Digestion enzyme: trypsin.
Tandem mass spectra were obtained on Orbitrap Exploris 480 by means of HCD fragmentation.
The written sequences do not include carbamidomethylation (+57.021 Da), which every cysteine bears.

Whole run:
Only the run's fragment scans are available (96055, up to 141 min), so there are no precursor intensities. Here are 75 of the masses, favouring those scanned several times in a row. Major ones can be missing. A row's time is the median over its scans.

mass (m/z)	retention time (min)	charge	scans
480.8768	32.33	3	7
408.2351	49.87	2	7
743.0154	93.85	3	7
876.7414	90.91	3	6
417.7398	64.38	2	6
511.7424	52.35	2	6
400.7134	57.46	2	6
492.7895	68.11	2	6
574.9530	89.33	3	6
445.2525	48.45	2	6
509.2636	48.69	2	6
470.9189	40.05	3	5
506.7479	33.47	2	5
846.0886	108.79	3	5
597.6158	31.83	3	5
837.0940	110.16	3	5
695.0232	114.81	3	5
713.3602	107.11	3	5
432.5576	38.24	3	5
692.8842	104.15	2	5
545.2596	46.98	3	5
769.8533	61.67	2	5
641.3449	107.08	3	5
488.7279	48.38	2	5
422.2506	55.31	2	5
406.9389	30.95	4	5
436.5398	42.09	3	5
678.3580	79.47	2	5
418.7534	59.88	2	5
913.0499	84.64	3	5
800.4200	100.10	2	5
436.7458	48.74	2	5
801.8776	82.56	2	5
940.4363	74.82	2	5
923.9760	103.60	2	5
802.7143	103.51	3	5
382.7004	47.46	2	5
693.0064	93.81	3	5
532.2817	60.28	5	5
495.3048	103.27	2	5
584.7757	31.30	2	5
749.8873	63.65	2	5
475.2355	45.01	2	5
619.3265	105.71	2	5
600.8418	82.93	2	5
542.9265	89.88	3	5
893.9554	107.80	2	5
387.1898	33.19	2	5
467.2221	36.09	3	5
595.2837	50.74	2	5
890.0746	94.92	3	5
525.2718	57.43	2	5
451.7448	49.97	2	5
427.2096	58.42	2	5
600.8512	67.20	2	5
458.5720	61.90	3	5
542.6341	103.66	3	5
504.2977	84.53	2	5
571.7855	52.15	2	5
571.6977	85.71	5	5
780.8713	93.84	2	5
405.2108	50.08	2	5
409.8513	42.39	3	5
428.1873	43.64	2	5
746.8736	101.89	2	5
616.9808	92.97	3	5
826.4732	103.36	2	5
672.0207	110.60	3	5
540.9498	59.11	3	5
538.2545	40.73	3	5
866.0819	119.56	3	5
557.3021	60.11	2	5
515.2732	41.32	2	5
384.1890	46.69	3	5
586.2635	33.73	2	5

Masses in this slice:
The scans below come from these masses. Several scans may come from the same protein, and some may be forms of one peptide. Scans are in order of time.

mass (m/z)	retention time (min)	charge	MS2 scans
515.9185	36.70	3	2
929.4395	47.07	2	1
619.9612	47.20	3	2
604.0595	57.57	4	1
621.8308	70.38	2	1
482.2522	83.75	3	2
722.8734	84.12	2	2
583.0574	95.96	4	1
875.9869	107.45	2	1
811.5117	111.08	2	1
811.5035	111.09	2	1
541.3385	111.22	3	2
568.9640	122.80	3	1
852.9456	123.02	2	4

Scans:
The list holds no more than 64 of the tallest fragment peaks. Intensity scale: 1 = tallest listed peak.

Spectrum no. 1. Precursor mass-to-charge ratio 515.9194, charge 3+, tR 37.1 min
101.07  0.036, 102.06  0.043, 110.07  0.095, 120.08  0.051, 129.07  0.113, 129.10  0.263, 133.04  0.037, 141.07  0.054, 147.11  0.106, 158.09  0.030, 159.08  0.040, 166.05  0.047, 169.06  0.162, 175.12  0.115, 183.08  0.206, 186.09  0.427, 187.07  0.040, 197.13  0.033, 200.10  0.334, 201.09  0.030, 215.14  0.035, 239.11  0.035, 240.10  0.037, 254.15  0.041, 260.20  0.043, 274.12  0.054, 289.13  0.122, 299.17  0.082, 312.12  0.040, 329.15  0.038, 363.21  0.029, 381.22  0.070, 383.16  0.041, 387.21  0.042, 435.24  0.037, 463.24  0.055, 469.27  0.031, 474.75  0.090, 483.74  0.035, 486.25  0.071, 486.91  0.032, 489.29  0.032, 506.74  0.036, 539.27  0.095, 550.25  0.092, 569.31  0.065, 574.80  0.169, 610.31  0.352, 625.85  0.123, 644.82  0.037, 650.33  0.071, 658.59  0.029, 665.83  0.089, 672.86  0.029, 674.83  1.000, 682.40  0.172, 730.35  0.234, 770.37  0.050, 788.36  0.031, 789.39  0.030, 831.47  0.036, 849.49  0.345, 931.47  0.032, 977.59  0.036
Matched peaks: -
Possible sequences: unidentified

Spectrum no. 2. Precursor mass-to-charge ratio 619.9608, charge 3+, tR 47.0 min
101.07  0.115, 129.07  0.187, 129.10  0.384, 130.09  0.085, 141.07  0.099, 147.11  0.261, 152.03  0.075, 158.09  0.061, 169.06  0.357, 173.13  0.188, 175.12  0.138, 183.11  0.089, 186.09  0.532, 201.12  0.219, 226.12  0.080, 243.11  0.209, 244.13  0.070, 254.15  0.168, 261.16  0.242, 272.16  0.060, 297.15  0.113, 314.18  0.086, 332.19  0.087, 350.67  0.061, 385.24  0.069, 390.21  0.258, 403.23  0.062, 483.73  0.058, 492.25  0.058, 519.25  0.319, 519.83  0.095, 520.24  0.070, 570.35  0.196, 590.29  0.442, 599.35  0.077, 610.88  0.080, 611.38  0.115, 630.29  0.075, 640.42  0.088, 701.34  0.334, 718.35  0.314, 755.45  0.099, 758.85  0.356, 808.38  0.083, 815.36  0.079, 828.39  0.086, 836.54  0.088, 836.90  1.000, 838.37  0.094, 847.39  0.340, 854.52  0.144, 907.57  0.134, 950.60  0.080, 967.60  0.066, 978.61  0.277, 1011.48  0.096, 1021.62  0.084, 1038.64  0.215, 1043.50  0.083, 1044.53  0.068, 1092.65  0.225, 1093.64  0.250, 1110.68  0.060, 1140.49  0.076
Matched peaks:
m/z 836.90: y16²⁺
m/z 186.09: b2
m/z 590.29: y6
m/z 169.06: b2-NH3
m/z 758.85: y14²⁺
m/z 847.39: y8
m/z 701.34: y13²⁺
m/z 519.25: y5
m/z 718.35: y7
m/z 390.21: y4
m/z 243.11: b3
m/z 175.12: y1
m/z 101.07: Imm-Q
m/z 1011.48: b10
m/z 828.39: y16-NH3²⁺
m/z 808.38: y15²⁺
m/z 1043.50: y10
m/z 815.36: b8
m/z 158.09: a2
m/z 350.67: b7²⁺
Possible sequences:
  GQGVDSRDPVEQAEGSAR (prob. 99%)
Protein: Hydroxyethylthiazole kinase (thiM, Q1M5U3, Rhizobium johnstonii)

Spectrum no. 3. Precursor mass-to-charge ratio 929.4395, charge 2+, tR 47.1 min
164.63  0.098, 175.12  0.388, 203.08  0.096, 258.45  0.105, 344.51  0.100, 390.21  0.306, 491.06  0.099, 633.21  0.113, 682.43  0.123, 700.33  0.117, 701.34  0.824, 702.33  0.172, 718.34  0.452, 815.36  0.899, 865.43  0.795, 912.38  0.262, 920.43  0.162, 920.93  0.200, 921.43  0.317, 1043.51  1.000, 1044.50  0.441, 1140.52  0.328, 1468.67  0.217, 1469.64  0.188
Same neutral mass as scan 2, in a different charge state and at about the same time. Shared peaks include scan 2's b8, y1, y4, y7, y10 and y13²⁺.
Matched peaks:
m/z 1043.51: y10
m/z 815.36: b8
m/z 701.34: y13²⁺
m/z 718.34: y7
m/z 175.12: y1
m/z 1140.52: b11
m/z 921.43: precursor-NH3²⁺ M+1
m/z 390.21: y4
m/z 1468.67: b14
m/z 920.93: precursor-NH3²⁺
m/z 920.43: precursor-H2O²⁺
m/z 700.33: b7
Possible sequences:
  GQGVDSRDPVEQAEGSAR (prob. 90%)
Protein: Hydroxyethylthiazole kinase (thiM, Q1M5U3, Rhizobium johnstonii)

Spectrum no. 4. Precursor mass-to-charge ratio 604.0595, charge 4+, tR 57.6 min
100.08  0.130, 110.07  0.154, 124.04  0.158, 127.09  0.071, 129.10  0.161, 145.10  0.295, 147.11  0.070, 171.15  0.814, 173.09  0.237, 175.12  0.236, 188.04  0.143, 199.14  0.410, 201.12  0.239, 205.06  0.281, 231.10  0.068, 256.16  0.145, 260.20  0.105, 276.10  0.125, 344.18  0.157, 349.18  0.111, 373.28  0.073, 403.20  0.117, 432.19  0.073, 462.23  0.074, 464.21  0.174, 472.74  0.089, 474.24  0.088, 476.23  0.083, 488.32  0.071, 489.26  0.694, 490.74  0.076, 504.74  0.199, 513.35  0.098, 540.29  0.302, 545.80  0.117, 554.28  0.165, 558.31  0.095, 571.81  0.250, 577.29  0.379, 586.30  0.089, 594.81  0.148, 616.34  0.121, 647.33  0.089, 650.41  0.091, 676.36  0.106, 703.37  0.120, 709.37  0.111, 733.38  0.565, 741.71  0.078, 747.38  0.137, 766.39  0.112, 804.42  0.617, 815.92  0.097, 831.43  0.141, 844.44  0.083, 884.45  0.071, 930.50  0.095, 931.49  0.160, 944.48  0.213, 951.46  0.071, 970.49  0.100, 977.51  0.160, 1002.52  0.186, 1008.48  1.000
Matched peaks: -
Possible sequences: unidentified
A peptide near this m/z would explain some peaks: VVGM(ox)AGVLDSSR/2 at m/z 603.81, with y1 175.12, b2 199.14, b3 256.16, y3 349.18, b4 403.20, y4 464.21, b5 474.24, y5 577.29, y6 676.36, y7 733.38, y8 804.42, y9 951.46, y10 1008.48

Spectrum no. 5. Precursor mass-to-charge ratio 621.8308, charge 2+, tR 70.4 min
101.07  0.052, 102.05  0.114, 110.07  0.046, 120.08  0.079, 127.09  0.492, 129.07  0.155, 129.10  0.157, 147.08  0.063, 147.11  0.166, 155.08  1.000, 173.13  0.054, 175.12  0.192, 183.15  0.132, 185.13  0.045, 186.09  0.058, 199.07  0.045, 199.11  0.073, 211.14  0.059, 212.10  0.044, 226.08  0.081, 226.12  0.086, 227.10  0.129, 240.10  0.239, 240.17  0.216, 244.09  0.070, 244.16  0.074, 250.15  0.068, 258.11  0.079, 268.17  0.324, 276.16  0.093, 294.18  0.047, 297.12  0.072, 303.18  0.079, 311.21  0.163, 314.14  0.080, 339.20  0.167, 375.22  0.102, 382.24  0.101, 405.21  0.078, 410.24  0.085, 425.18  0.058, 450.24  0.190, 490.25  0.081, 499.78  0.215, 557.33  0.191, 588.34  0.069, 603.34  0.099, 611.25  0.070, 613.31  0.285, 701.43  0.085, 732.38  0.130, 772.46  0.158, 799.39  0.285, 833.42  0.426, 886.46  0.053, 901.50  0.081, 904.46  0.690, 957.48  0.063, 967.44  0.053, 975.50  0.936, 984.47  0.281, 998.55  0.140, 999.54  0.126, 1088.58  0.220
Matched peaks:
m/z 155.08: b2
m/z 975.50: y9
m/z 904.46: y8
m/z 127.09: a2
m/z 833.42: y7
m/z 268.17: b3
m/z 1088.58: y10
m/z 240.17: a3
m/z 339.20: b4
m/z 147.11: y1
m/z 311.21: a4
m/z 129.10: y1-H2O
m/z 183.15: internal PI-CO
m/z 732.38: y6
m/z 102.05: Imm-E
m/z 375.22: y3
m/z 382.24: a5
m/z 603.34: y5
m/z 410.24: b5
m/z 490.25: y4
m/z 250.15: b3-H2O
m/z 211.14: internal PI
m/z 886.46: y8-H2O
m/z 185.13: internal IA
Possible sequences:
  GPIAATELDVEK (prob. 99%)
Protein: ProQ/FinO domain-containing protein (pRL120358, Q1M4A2, Rhizobium johnstonii)
Probably co-isolated: EQGQWYFQR/2 at m/z 621.29, with y1 175.12, b2 258.11, y2 303.18, y3 450.24, y4 613.31, y5 799.39, y7 984.47

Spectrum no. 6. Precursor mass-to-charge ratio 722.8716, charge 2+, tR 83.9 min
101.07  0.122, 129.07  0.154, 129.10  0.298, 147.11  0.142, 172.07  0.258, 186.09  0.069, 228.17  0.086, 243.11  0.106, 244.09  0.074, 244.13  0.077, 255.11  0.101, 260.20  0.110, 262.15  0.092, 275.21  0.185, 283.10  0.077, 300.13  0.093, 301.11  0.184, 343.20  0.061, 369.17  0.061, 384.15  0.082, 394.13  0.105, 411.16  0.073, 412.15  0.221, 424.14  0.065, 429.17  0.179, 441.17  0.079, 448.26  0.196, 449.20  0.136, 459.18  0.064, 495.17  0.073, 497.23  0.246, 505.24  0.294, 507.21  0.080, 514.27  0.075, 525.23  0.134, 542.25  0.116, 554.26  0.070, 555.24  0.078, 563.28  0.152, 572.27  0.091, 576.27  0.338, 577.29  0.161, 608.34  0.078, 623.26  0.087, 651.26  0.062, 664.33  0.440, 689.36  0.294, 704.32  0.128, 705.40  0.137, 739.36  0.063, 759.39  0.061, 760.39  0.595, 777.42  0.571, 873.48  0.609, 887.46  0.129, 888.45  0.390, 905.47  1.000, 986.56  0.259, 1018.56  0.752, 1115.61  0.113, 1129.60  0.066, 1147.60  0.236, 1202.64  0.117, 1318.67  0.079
Matched peaks:
m/z 873.48: y9
m/z 760.39: y8
m/z 576.27: y6
m/z 505.24: y5
m/z 689.36: y7
m/z 986.56: y10
m/z 172.07: b2
m/z 1202.64: y12
m/z 1115.61: y11
m/z 243.11: b3
m/z 262.15: y2
m/z 572.27: b6
m/z 441.17: b5-H2O
m/z 555.24: b6-NH3
m/z 244.09: internal GGE
m/z 554.26: b6-H2O
m/z 459.18: b5
m/z 739.36: b8-NH3
Possible sequences:
  GNASEIIALAGGESR (prob. 99%)
Protein: Hydroxyethylthiazole kinase (thiM, Q1M5U3, Rhizobium johnstonii)
Probably co-isolated: GAGNEIQLTDGMLK/2 at m/z 723.87, with b2 129.07, y1 147.11, b3 186.09, y2 260.20, b4 300.13, b5 429.17, b6 542.25, y5 563.28, y6 664.33, y7 777.42, y8 905.47, y9 1018.56, y10 1147.60, y12 1318.67

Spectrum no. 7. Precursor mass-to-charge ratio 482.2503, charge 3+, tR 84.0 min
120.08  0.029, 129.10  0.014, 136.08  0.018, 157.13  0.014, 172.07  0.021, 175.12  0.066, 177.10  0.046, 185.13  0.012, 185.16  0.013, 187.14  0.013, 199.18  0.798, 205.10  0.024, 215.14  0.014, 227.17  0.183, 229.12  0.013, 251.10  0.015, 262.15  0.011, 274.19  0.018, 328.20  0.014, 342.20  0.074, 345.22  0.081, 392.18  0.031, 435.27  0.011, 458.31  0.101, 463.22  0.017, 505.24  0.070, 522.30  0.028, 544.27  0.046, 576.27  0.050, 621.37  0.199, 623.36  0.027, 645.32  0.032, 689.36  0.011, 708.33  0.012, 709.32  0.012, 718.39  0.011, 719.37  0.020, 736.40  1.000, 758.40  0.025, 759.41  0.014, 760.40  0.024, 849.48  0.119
Same neutral mass as scan 6, at another charge and at about the same time. Recurring here: that scan's b2, y2, y5, y6, y7 and y8.
Matched peaks:
m/z 505.24: y5
m/z 175.12: y1
m/z 576.27: y6
m/z 760.40: y8
m/z 172.07: b2
m/z 689.36: y7
m/z 262.15: y2
Possible sequences:
  GNASEIIALAGGESR (prob. 90%)
Protein: Hydroxyethylthiazole kinase (thiM, Q1M5U3, Rhizobium johnstonii)

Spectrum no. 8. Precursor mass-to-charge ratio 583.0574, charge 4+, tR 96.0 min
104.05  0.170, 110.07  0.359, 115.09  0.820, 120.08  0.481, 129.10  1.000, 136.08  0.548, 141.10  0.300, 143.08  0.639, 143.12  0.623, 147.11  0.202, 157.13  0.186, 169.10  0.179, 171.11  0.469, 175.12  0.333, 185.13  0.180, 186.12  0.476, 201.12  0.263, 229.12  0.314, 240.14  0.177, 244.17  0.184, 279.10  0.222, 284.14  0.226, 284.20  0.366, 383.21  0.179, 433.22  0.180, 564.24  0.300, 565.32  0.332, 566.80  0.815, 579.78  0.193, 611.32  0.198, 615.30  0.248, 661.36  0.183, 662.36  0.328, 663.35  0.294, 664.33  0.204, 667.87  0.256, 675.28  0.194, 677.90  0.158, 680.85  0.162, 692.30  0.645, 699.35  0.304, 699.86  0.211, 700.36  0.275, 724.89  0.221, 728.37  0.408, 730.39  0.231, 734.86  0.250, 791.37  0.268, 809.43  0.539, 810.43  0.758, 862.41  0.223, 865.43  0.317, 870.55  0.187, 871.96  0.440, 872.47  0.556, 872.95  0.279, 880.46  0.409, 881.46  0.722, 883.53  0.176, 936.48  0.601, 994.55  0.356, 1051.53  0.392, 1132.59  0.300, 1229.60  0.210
Matched peaks:
m/z 115.09: a2
m/z 566.80: y10²⁺
m/z 143.08: b2
m/z 936.48: y8
m/z 136.08: Imm-Y
m/z 120.08: Imm-F
m/z 871.96: y15²⁺
m/z 728.37: y6
m/z 110.07: Imm-H
m/z 175.12: y1
m/z 565.32: y5
m/z 865.43: y7
m/z 1132.59: y10
m/z 615.30: y11-H2O²⁺
m/z 730.39: y13²⁺
m/z 1229.60: y11-H2O
m/z 611.32: internal PWVLD
m/z 433.22: y7²⁺
m/z 383.21: internal PWV
m/z 680.85: y12²⁺
Possible sequences:
  AATSAGKPWVLDPVAHYATAFR (prob. 90%)
Protein: Hydroxyethylthiazole kinase (thiM, Q1M5U3, Rhizobium johnstonii)

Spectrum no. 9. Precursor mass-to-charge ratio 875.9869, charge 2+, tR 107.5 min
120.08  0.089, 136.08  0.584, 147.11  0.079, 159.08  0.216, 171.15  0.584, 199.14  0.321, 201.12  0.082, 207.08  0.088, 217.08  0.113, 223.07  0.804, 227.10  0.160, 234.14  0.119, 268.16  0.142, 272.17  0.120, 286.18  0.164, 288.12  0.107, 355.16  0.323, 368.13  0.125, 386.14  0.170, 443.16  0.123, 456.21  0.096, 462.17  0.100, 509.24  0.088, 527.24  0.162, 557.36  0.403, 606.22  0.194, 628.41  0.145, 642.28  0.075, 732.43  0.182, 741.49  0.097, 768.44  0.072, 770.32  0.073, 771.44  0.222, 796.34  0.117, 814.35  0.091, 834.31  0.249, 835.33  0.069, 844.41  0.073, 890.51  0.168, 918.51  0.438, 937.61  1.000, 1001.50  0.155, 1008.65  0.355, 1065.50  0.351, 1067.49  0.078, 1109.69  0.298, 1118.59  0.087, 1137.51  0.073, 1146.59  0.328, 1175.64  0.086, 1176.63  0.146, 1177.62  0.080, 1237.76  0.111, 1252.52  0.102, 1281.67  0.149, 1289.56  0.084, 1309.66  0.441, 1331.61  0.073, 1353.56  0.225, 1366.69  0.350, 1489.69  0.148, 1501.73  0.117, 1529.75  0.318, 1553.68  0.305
Matched peaks:
m/z 937.61: y9
m/z 557.36: y5
m/z 1008.65: y10
m/z 355.16: internal PEQ
m/z 1109.69: y11
m/z 732.43: y14²⁺
m/z 527.24: internal PEQTA
m/z 628.41: y6
m/z 268.16: internal APV
m/z 234.14: y2
m/z 796.34: b8-H2O
m/z 217.08: b2
m/z 1237.76: y12
m/z 288.12: b3
m/z 741.49: y7
m/z 456.21: internal PEQT
m/z 814.35: b8
m/z 147.11: y1
m/z 642.28: b6
Possible sequences:
  TDAPEQTAPVLAPLLSK (prob. 99%)
Protein: ProQ/FinO domain-containing protein (pRL120358, Q1M4A2, Rhizobium johnstonii)
Probably co-isolated: VVSLTDRFPMYGYM(ox)G/2 at m/z 876.41, with b2 199.14, y2 223.07, b3 286.18, y3 386.14, y4 443.16, y5 606.22, b7 771.44, y7 834.31, b8 918.51, b10 1146.59, b11 1309.66, y11 1353.56, b12 1366.69, b13 1529.75, y13 1553.68

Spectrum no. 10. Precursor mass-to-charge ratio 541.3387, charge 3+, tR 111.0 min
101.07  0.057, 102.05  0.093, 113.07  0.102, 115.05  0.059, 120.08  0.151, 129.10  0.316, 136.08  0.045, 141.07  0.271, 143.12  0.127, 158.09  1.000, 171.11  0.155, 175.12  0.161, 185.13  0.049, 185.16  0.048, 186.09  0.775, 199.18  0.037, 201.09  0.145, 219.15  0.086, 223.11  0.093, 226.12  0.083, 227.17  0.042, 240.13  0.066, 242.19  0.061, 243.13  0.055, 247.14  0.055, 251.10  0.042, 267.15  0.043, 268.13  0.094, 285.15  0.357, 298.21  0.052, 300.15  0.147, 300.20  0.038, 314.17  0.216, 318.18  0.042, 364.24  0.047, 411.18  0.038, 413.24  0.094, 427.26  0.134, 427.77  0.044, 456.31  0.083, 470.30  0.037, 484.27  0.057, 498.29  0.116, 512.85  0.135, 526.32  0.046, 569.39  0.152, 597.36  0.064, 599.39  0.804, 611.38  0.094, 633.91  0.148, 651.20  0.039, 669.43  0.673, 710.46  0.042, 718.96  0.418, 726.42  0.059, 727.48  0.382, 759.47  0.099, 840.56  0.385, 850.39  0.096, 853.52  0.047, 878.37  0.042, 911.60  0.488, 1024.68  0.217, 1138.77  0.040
Matched peaks:
m/z 158.09: a2
m/z 599.39: y5
m/z 186.09: b2
m/z 669.43: y12²⁺
m/z 911.60: y8
m/z 718.96: y13²⁺
m/z 840.56: y7
m/z 727.48: y6
m/z 285.15: b3
m/z 1024.68: y9
m/z 314.17: internal AEL
m/z 175.12: y1
m/z 171.11: internal AV
m/z 569.39: y10²⁺
m/z 633.91: y11²⁺
m/z 300.15: internal VAE
m/z 201.09: internal AE
m/z 512.85: y9²⁺
m/z 427.26: internal AELL
m/z 143.12: internal AV-CO
m/z 413.24: internal VAEL
m/z 268.13: b3-NH3
m/z 102.05: Imm-E
m/z 456.31: y8²⁺
m/z 242.19: internal LK
m/z 243.13: internal EL
m/z 298.21: internal LLA
m/z 185.13: internal LA
m/z 364.24: y6²⁺
m/z 267.15: b3-H2O
m/z 710.46: y6-NH3
m/z 227.17: internal LL
m/z 300.20: y5²⁺
m/z 199.18: internal LL-CO
Possible sequences:
  NAVAELLALKPTIIR (prob. 99%)
Protein: Hydroxyethylthiazole kinase (thiM, Q1M5U3, Rhizobium johnstonii)

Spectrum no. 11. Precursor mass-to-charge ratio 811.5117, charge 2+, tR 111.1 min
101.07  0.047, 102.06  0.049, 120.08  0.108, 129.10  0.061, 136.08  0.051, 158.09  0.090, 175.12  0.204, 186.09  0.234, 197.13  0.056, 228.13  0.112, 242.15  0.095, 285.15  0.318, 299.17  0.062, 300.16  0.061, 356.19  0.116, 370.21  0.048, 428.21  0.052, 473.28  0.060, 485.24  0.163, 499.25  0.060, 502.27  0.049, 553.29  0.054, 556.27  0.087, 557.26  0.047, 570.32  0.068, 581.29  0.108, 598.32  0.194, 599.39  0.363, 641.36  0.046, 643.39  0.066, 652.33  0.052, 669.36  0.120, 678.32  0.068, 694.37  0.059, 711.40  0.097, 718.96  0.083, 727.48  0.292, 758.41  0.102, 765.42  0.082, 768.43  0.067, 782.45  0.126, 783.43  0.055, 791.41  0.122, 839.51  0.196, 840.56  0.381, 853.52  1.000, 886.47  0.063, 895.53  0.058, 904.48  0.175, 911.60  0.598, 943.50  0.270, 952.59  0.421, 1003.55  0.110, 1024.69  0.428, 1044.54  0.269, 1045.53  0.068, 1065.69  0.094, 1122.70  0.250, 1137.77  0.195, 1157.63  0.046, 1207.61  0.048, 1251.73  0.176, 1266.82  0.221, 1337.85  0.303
Same neutral mass as scan 10, in a different charge state and at about the same time. Recurring here: that scan's b3, y1, y5, y6, y7, y8, y9 and y13²⁺.
Matched peaks:
m/z 911.60: y8
m/z 1024.69: y9
m/z 840.56: y7
m/z 599.39: y5
m/z 285.15: b3
m/z 1337.85: y12
m/z 727.48: y6
m/z 186.09: b2
m/z 1266.82: y11
m/z 175.12: y1
m/z 1137.77: y10
m/z 598.32: b6
m/z 485.24: b5
m/z 782.45: b8
m/z 356.19: b4
m/z 581.29: b6-NH3
m/z 711.40: b7
m/z 242.15: internal AVA
m/z 158.09: a2
m/z 718.96: y13²⁺
m/z 765.42: b8-NH3
m/z 300.16: internal VAE
m/z 694.37: b7-NH3
m/z 895.53: b9
m/z 102.06: Imm-E
Possible sequences:
  NAVAELLALKPTIIR (prob. 90%)
Protein: Hydroxyethylthiazole kinase (thiM, Q1M5U3, Rhizobium johnstonii)
Probably co-isolated: SNPHEILLVADSLTGQDAVNLAR/3 at m/z 811.76, with y4 473.28, y6 643.39, b6 678.32, y7 758.41, b7 791.41, y8 886.47, b8 904.48, y9 943.50, b9 1003.55, y10 1044.54, y11 1157.63

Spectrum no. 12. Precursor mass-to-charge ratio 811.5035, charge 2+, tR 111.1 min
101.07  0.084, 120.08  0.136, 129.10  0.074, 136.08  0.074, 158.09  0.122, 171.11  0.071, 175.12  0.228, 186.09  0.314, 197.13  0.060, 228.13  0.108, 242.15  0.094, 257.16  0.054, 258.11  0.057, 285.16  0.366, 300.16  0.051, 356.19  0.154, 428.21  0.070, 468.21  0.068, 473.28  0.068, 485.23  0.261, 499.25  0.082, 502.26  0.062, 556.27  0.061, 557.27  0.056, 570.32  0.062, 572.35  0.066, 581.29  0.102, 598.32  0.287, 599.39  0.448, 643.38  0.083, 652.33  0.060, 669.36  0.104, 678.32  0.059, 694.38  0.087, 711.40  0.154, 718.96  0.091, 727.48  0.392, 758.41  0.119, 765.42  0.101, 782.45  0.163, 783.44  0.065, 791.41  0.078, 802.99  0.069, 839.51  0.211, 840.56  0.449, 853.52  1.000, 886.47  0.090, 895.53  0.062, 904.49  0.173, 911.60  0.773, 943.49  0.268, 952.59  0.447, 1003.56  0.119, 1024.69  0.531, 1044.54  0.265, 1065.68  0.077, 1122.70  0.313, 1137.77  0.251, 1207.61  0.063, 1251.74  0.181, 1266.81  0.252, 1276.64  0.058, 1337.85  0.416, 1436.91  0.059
Same neutral mass as scan 10, in a different charge state and at about the same time. The peaks in common include scan 10's b3, y1, y5, y6, y7, y8, y9 and y13²⁺.
Matched peaks:
m/z 911.60: y8
m/z 1024.69: y9
m/z 840.56: y7
m/z 599.39: y5
m/z 1337.85: y12
m/z 727.48: y6
m/z 285.16: b3
m/z 186.09: b2
m/z 598.32: b6
m/z 485.23: b5
m/z 1266.81: y11
m/z 1137.77: y10
m/z 175.12: y1
m/z 782.45: b8
m/z 711.40: b7
m/z 356.19: b4
m/z 158.09: a2
m/z 581.29: b6-NH3
m/z 765.42: b8-NH3
m/z 242.15: internal AVA
m/z 718.96: y13²⁺
m/z 694.38: b7-NH3
m/z 171.11: internal AV
m/z 802.99: precursor-NH3²⁺
m/z 468.21: b5-NH3
m/z 895.53: b9
m/z 1436.91: y13
m/z 257.16: a3
m/z 300.16: internal VAE
Possible sequences:
  NAVAELLALKPTIIR (prob. 99%)
Protein: Hydroxyethylthiazole kinase (thiM, Q1M5U3, Rhizobium johnstonii)
Probably co-isolated: SNPHEILLVADSLTGQDAVNLAR/3 at m/z 811.76, with y4 473.28, y5 572.35, y6 643.38, b6 678.32, y7 758.41, b7 791.41, y8 886.47, b8 904.49, y9 943.49, b9 1003.56, y10 1044.54

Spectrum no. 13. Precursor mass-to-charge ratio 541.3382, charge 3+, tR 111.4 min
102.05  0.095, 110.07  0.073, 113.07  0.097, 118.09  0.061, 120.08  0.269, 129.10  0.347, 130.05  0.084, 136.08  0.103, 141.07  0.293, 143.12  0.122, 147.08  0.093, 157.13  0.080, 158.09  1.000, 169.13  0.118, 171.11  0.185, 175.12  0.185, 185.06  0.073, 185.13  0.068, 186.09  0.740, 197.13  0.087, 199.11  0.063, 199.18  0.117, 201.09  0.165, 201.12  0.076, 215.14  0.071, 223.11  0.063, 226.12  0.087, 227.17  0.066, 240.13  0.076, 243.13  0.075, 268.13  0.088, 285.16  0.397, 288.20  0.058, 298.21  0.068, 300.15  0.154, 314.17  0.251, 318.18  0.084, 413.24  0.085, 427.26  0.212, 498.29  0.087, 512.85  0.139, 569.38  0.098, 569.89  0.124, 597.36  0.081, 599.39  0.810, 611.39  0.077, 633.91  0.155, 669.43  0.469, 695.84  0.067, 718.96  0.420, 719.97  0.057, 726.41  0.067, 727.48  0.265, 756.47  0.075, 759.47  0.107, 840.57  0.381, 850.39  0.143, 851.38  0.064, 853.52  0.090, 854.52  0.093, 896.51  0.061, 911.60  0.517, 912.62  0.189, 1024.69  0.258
Same neutral mass as scan 12, in a different charge state and at about the same time. Recurring here: scan 12's b3, y1, y5, y6, y7, y8, y9 and y13²⁺.
Matched peaks:
m/z 158.09: a2
m/z 599.39: y5
m/z 186.09: b2
m/z 911.60: y8
m/z 669.43: y12²⁺
m/z 718.96: y13²⁺
m/z 285.16: b3
m/z 840.57: y7
m/z 727.48: y6
m/z 1024.69: y9
m/z 314.17: internal AEL
m/z 175.12: y1
m/z 171.11: internal AV
m/z 201.09: internal AE
m/z 633.91: y11²⁺
m/z 300.15: internal VAE
m/z 512.85: y9²⁺
m/z 569.89: y10²⁺ M+1
m/z 143.12: internal AV-CO
m/z 199.18: internal LL-CO
m/z 569.38: y10²⁺
m/z 102.05: Imm-E
m/z 268.13: b3-NH3
m/z 197.13: internal TI-H2O
m/z 413.24: internal VAEL
m/z 157.13: internal LA-CO
m/z 243.13: internal EL
m/z 215.14: internal TI
m/z 185.13: internal LA
m/z 298.21: internal LLA
m/z 227.17: internal LL
m/z 199.11: internal PT
m/z 288.20: y2
Possible sequences:
  NAVAELLALKPTIIR (prob. 99%)
Protein: Hydroxyethylthiazole kinase (thiM, Q1M5U3, Rhizobium johnstonii)

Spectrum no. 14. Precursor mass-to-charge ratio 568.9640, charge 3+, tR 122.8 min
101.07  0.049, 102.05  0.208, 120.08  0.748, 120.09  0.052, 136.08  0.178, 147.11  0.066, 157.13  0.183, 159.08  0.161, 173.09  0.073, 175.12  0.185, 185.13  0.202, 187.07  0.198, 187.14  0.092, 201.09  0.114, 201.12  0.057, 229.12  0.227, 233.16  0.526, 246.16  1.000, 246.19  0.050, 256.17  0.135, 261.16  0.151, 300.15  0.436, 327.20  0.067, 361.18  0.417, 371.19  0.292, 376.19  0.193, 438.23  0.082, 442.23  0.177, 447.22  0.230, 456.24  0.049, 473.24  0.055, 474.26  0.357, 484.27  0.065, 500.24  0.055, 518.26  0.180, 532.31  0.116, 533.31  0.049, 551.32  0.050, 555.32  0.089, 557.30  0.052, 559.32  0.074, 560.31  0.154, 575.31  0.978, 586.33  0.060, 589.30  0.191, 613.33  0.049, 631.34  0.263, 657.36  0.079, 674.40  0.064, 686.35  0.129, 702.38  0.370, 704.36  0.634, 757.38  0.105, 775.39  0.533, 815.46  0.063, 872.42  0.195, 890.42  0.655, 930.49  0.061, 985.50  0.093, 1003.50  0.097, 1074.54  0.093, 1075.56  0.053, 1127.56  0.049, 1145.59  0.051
Matched peaks:
m/z 246.16: y2
m/z 575.31: y5
m/z 120.08: Imm-F
m/z 890.42: y8
m/z 704.36: y6
m/z 775.39: y7
m/z 233.16: a2
m/z 300.15: internal LDA
m/z 361.18: y3
m/z 702.38: b7
m/z 474.26: y4
m/z 371.19: internal DALA
m/z 631.34: b6
m/z 447.22: b4
m/z 229.12: internal LD
m/z 102.05: Imm-E
m/z 185.13: internal AL
m/z 187.07: internal DA
m/z 872.42: y8-H2O
m/z 376.19: b3
m/z 175.12: y1
m/z 157.13: internal AL-CO
m/z 159.08: internal DA-CO
m/z 560.31: b5
m/z 261.16: b2
m/z 256.17: internal ALA
m/z 686.35: y6-H2O
m/z 532.31: a5
m/z 201.09: internal AE
m/z 757.38: y7-H2O
m/z 1003.50: y9
m/z 985.50: y9-H2O
m/z 1074.54: y10
m/z 173.09: internal AE-CO
m/z 327.20: internal ALAA
m/z 815.46: b8
m/z 930.49: b9
m/z 201.12: internal LD-CO
m/z 557.30: y5-H2O
m/z 1127.56: y11-H2O
m/z 613.33: b6-H2O
Possible sequences:
  FLDALAALDAETLDAR (prob. 99%)
Protein: Hydroxyethylthiazole kinase (thiM, Q1M5U3, Rhizobium johnstonii)

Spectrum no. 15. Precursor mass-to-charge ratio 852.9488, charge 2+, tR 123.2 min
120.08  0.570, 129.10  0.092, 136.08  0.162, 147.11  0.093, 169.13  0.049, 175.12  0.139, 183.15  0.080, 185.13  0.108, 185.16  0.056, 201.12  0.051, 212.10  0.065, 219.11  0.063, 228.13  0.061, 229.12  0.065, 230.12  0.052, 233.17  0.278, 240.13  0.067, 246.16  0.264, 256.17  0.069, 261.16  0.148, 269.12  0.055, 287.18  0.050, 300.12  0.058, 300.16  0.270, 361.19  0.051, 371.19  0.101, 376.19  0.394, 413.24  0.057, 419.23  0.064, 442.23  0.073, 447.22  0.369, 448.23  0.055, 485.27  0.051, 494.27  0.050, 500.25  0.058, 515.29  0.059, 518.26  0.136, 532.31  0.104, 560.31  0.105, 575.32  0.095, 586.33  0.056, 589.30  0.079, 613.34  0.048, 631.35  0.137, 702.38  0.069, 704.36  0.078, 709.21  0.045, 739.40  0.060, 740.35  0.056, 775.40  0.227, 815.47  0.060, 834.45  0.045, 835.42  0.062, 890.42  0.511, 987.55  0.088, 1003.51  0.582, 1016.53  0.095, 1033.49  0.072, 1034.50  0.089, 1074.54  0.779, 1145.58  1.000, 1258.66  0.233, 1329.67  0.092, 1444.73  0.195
The same neutral mass as scan 14, in a different charge state and at about the same time. Recurring here: scan 14's y2, y3, y5, y6, y7, y8, y9 and y10.
Matched peaks:
m/z 1145.58: y11
m/z 1074.54: y10
m/z 1003.51: y9
m/z 120.08: Imm-F
m/z 890.42: y8
m/z 376.19: b3
m/z 447.22: b4
m/z 233.17: a2
m/z 300.16: internal LDA
m/z 246.16: y2
m/z 1258.66: y12
m/z 775.40: y7
m/z 1444.73: y14
m/z 261.16: b2
m/z 175.12: y1
m/z 631.35: b6
m/z 185.13: internal AL
m/z 560.31: b5
m/z 532.31: a5
m/z 371.19: internal DALA
m/z 575.32: y5
m/z 704.36: y6
m/z 256.17: internal ALA
m/z 702.38: b7
m/z 229.12: internal LD
m/z 419.23: a4
m/z 815.47: b8
m/z 413.24: internal LDAL
m/z 201.12: internal LD-CO
m/z 361.19: y3
m/z 613.34: b6-H2O
Possible sequences:
  FLDALAALDAETLDAR (prob. 99%)
Protein: Hydroxyethylthiazole kinase (thiM, Q1M5U3, Rhizobium johnstonii)

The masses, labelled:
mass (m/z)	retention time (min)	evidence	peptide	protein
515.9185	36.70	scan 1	unassigned	-
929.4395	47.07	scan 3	GQGVDSRDPVEQAEGSAR	thiM
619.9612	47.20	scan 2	GQGVDSRDPVEQAEGSAR	thiM
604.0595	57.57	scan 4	unassigned	-
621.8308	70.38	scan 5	GPIAATELDVEK	ProQ/FinO domain-containing protein (Q1M4A2)
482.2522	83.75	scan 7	GNASEIIALAGGESR	thiM
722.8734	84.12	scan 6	GNASEIIALAGGESR	thiM
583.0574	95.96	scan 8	AATSAGKPWVLDPVAHYATAFR	thiM
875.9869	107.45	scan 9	TDAPEQTAPVLAPLLSK	ProQ/FinO domain-containing protein (Q1M4A2)
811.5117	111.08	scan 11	NAVAELLALKPTIIR	thiM
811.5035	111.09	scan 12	NAVAELLALKPTIIR	thiM
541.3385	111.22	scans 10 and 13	NAVAELLALKPTIIR	thiM
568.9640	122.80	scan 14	FLDALAALDAETLDAR	thiM
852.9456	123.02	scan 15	FLDALAALDAETLDAR	thiM

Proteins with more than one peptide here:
- Scans 2, 3, 6, 7, 8, 10, 11, 12, 13, 14 and 15: 5 peptides of Hydroxyethylthiazole kinase (thiM, Q1M5U3, Rhizobium johnstonii). These scans cover residues 84-105, 107-154 and 246-261 of its 267 residues.
- Scans 5 and 9: 2 peptides of ProQ/FinO domain-containing protein (pRL120358, Q1M4A2, Rhizobium johnstonii). These scans cover residues 10-21 and 125-141 of its 164 residues.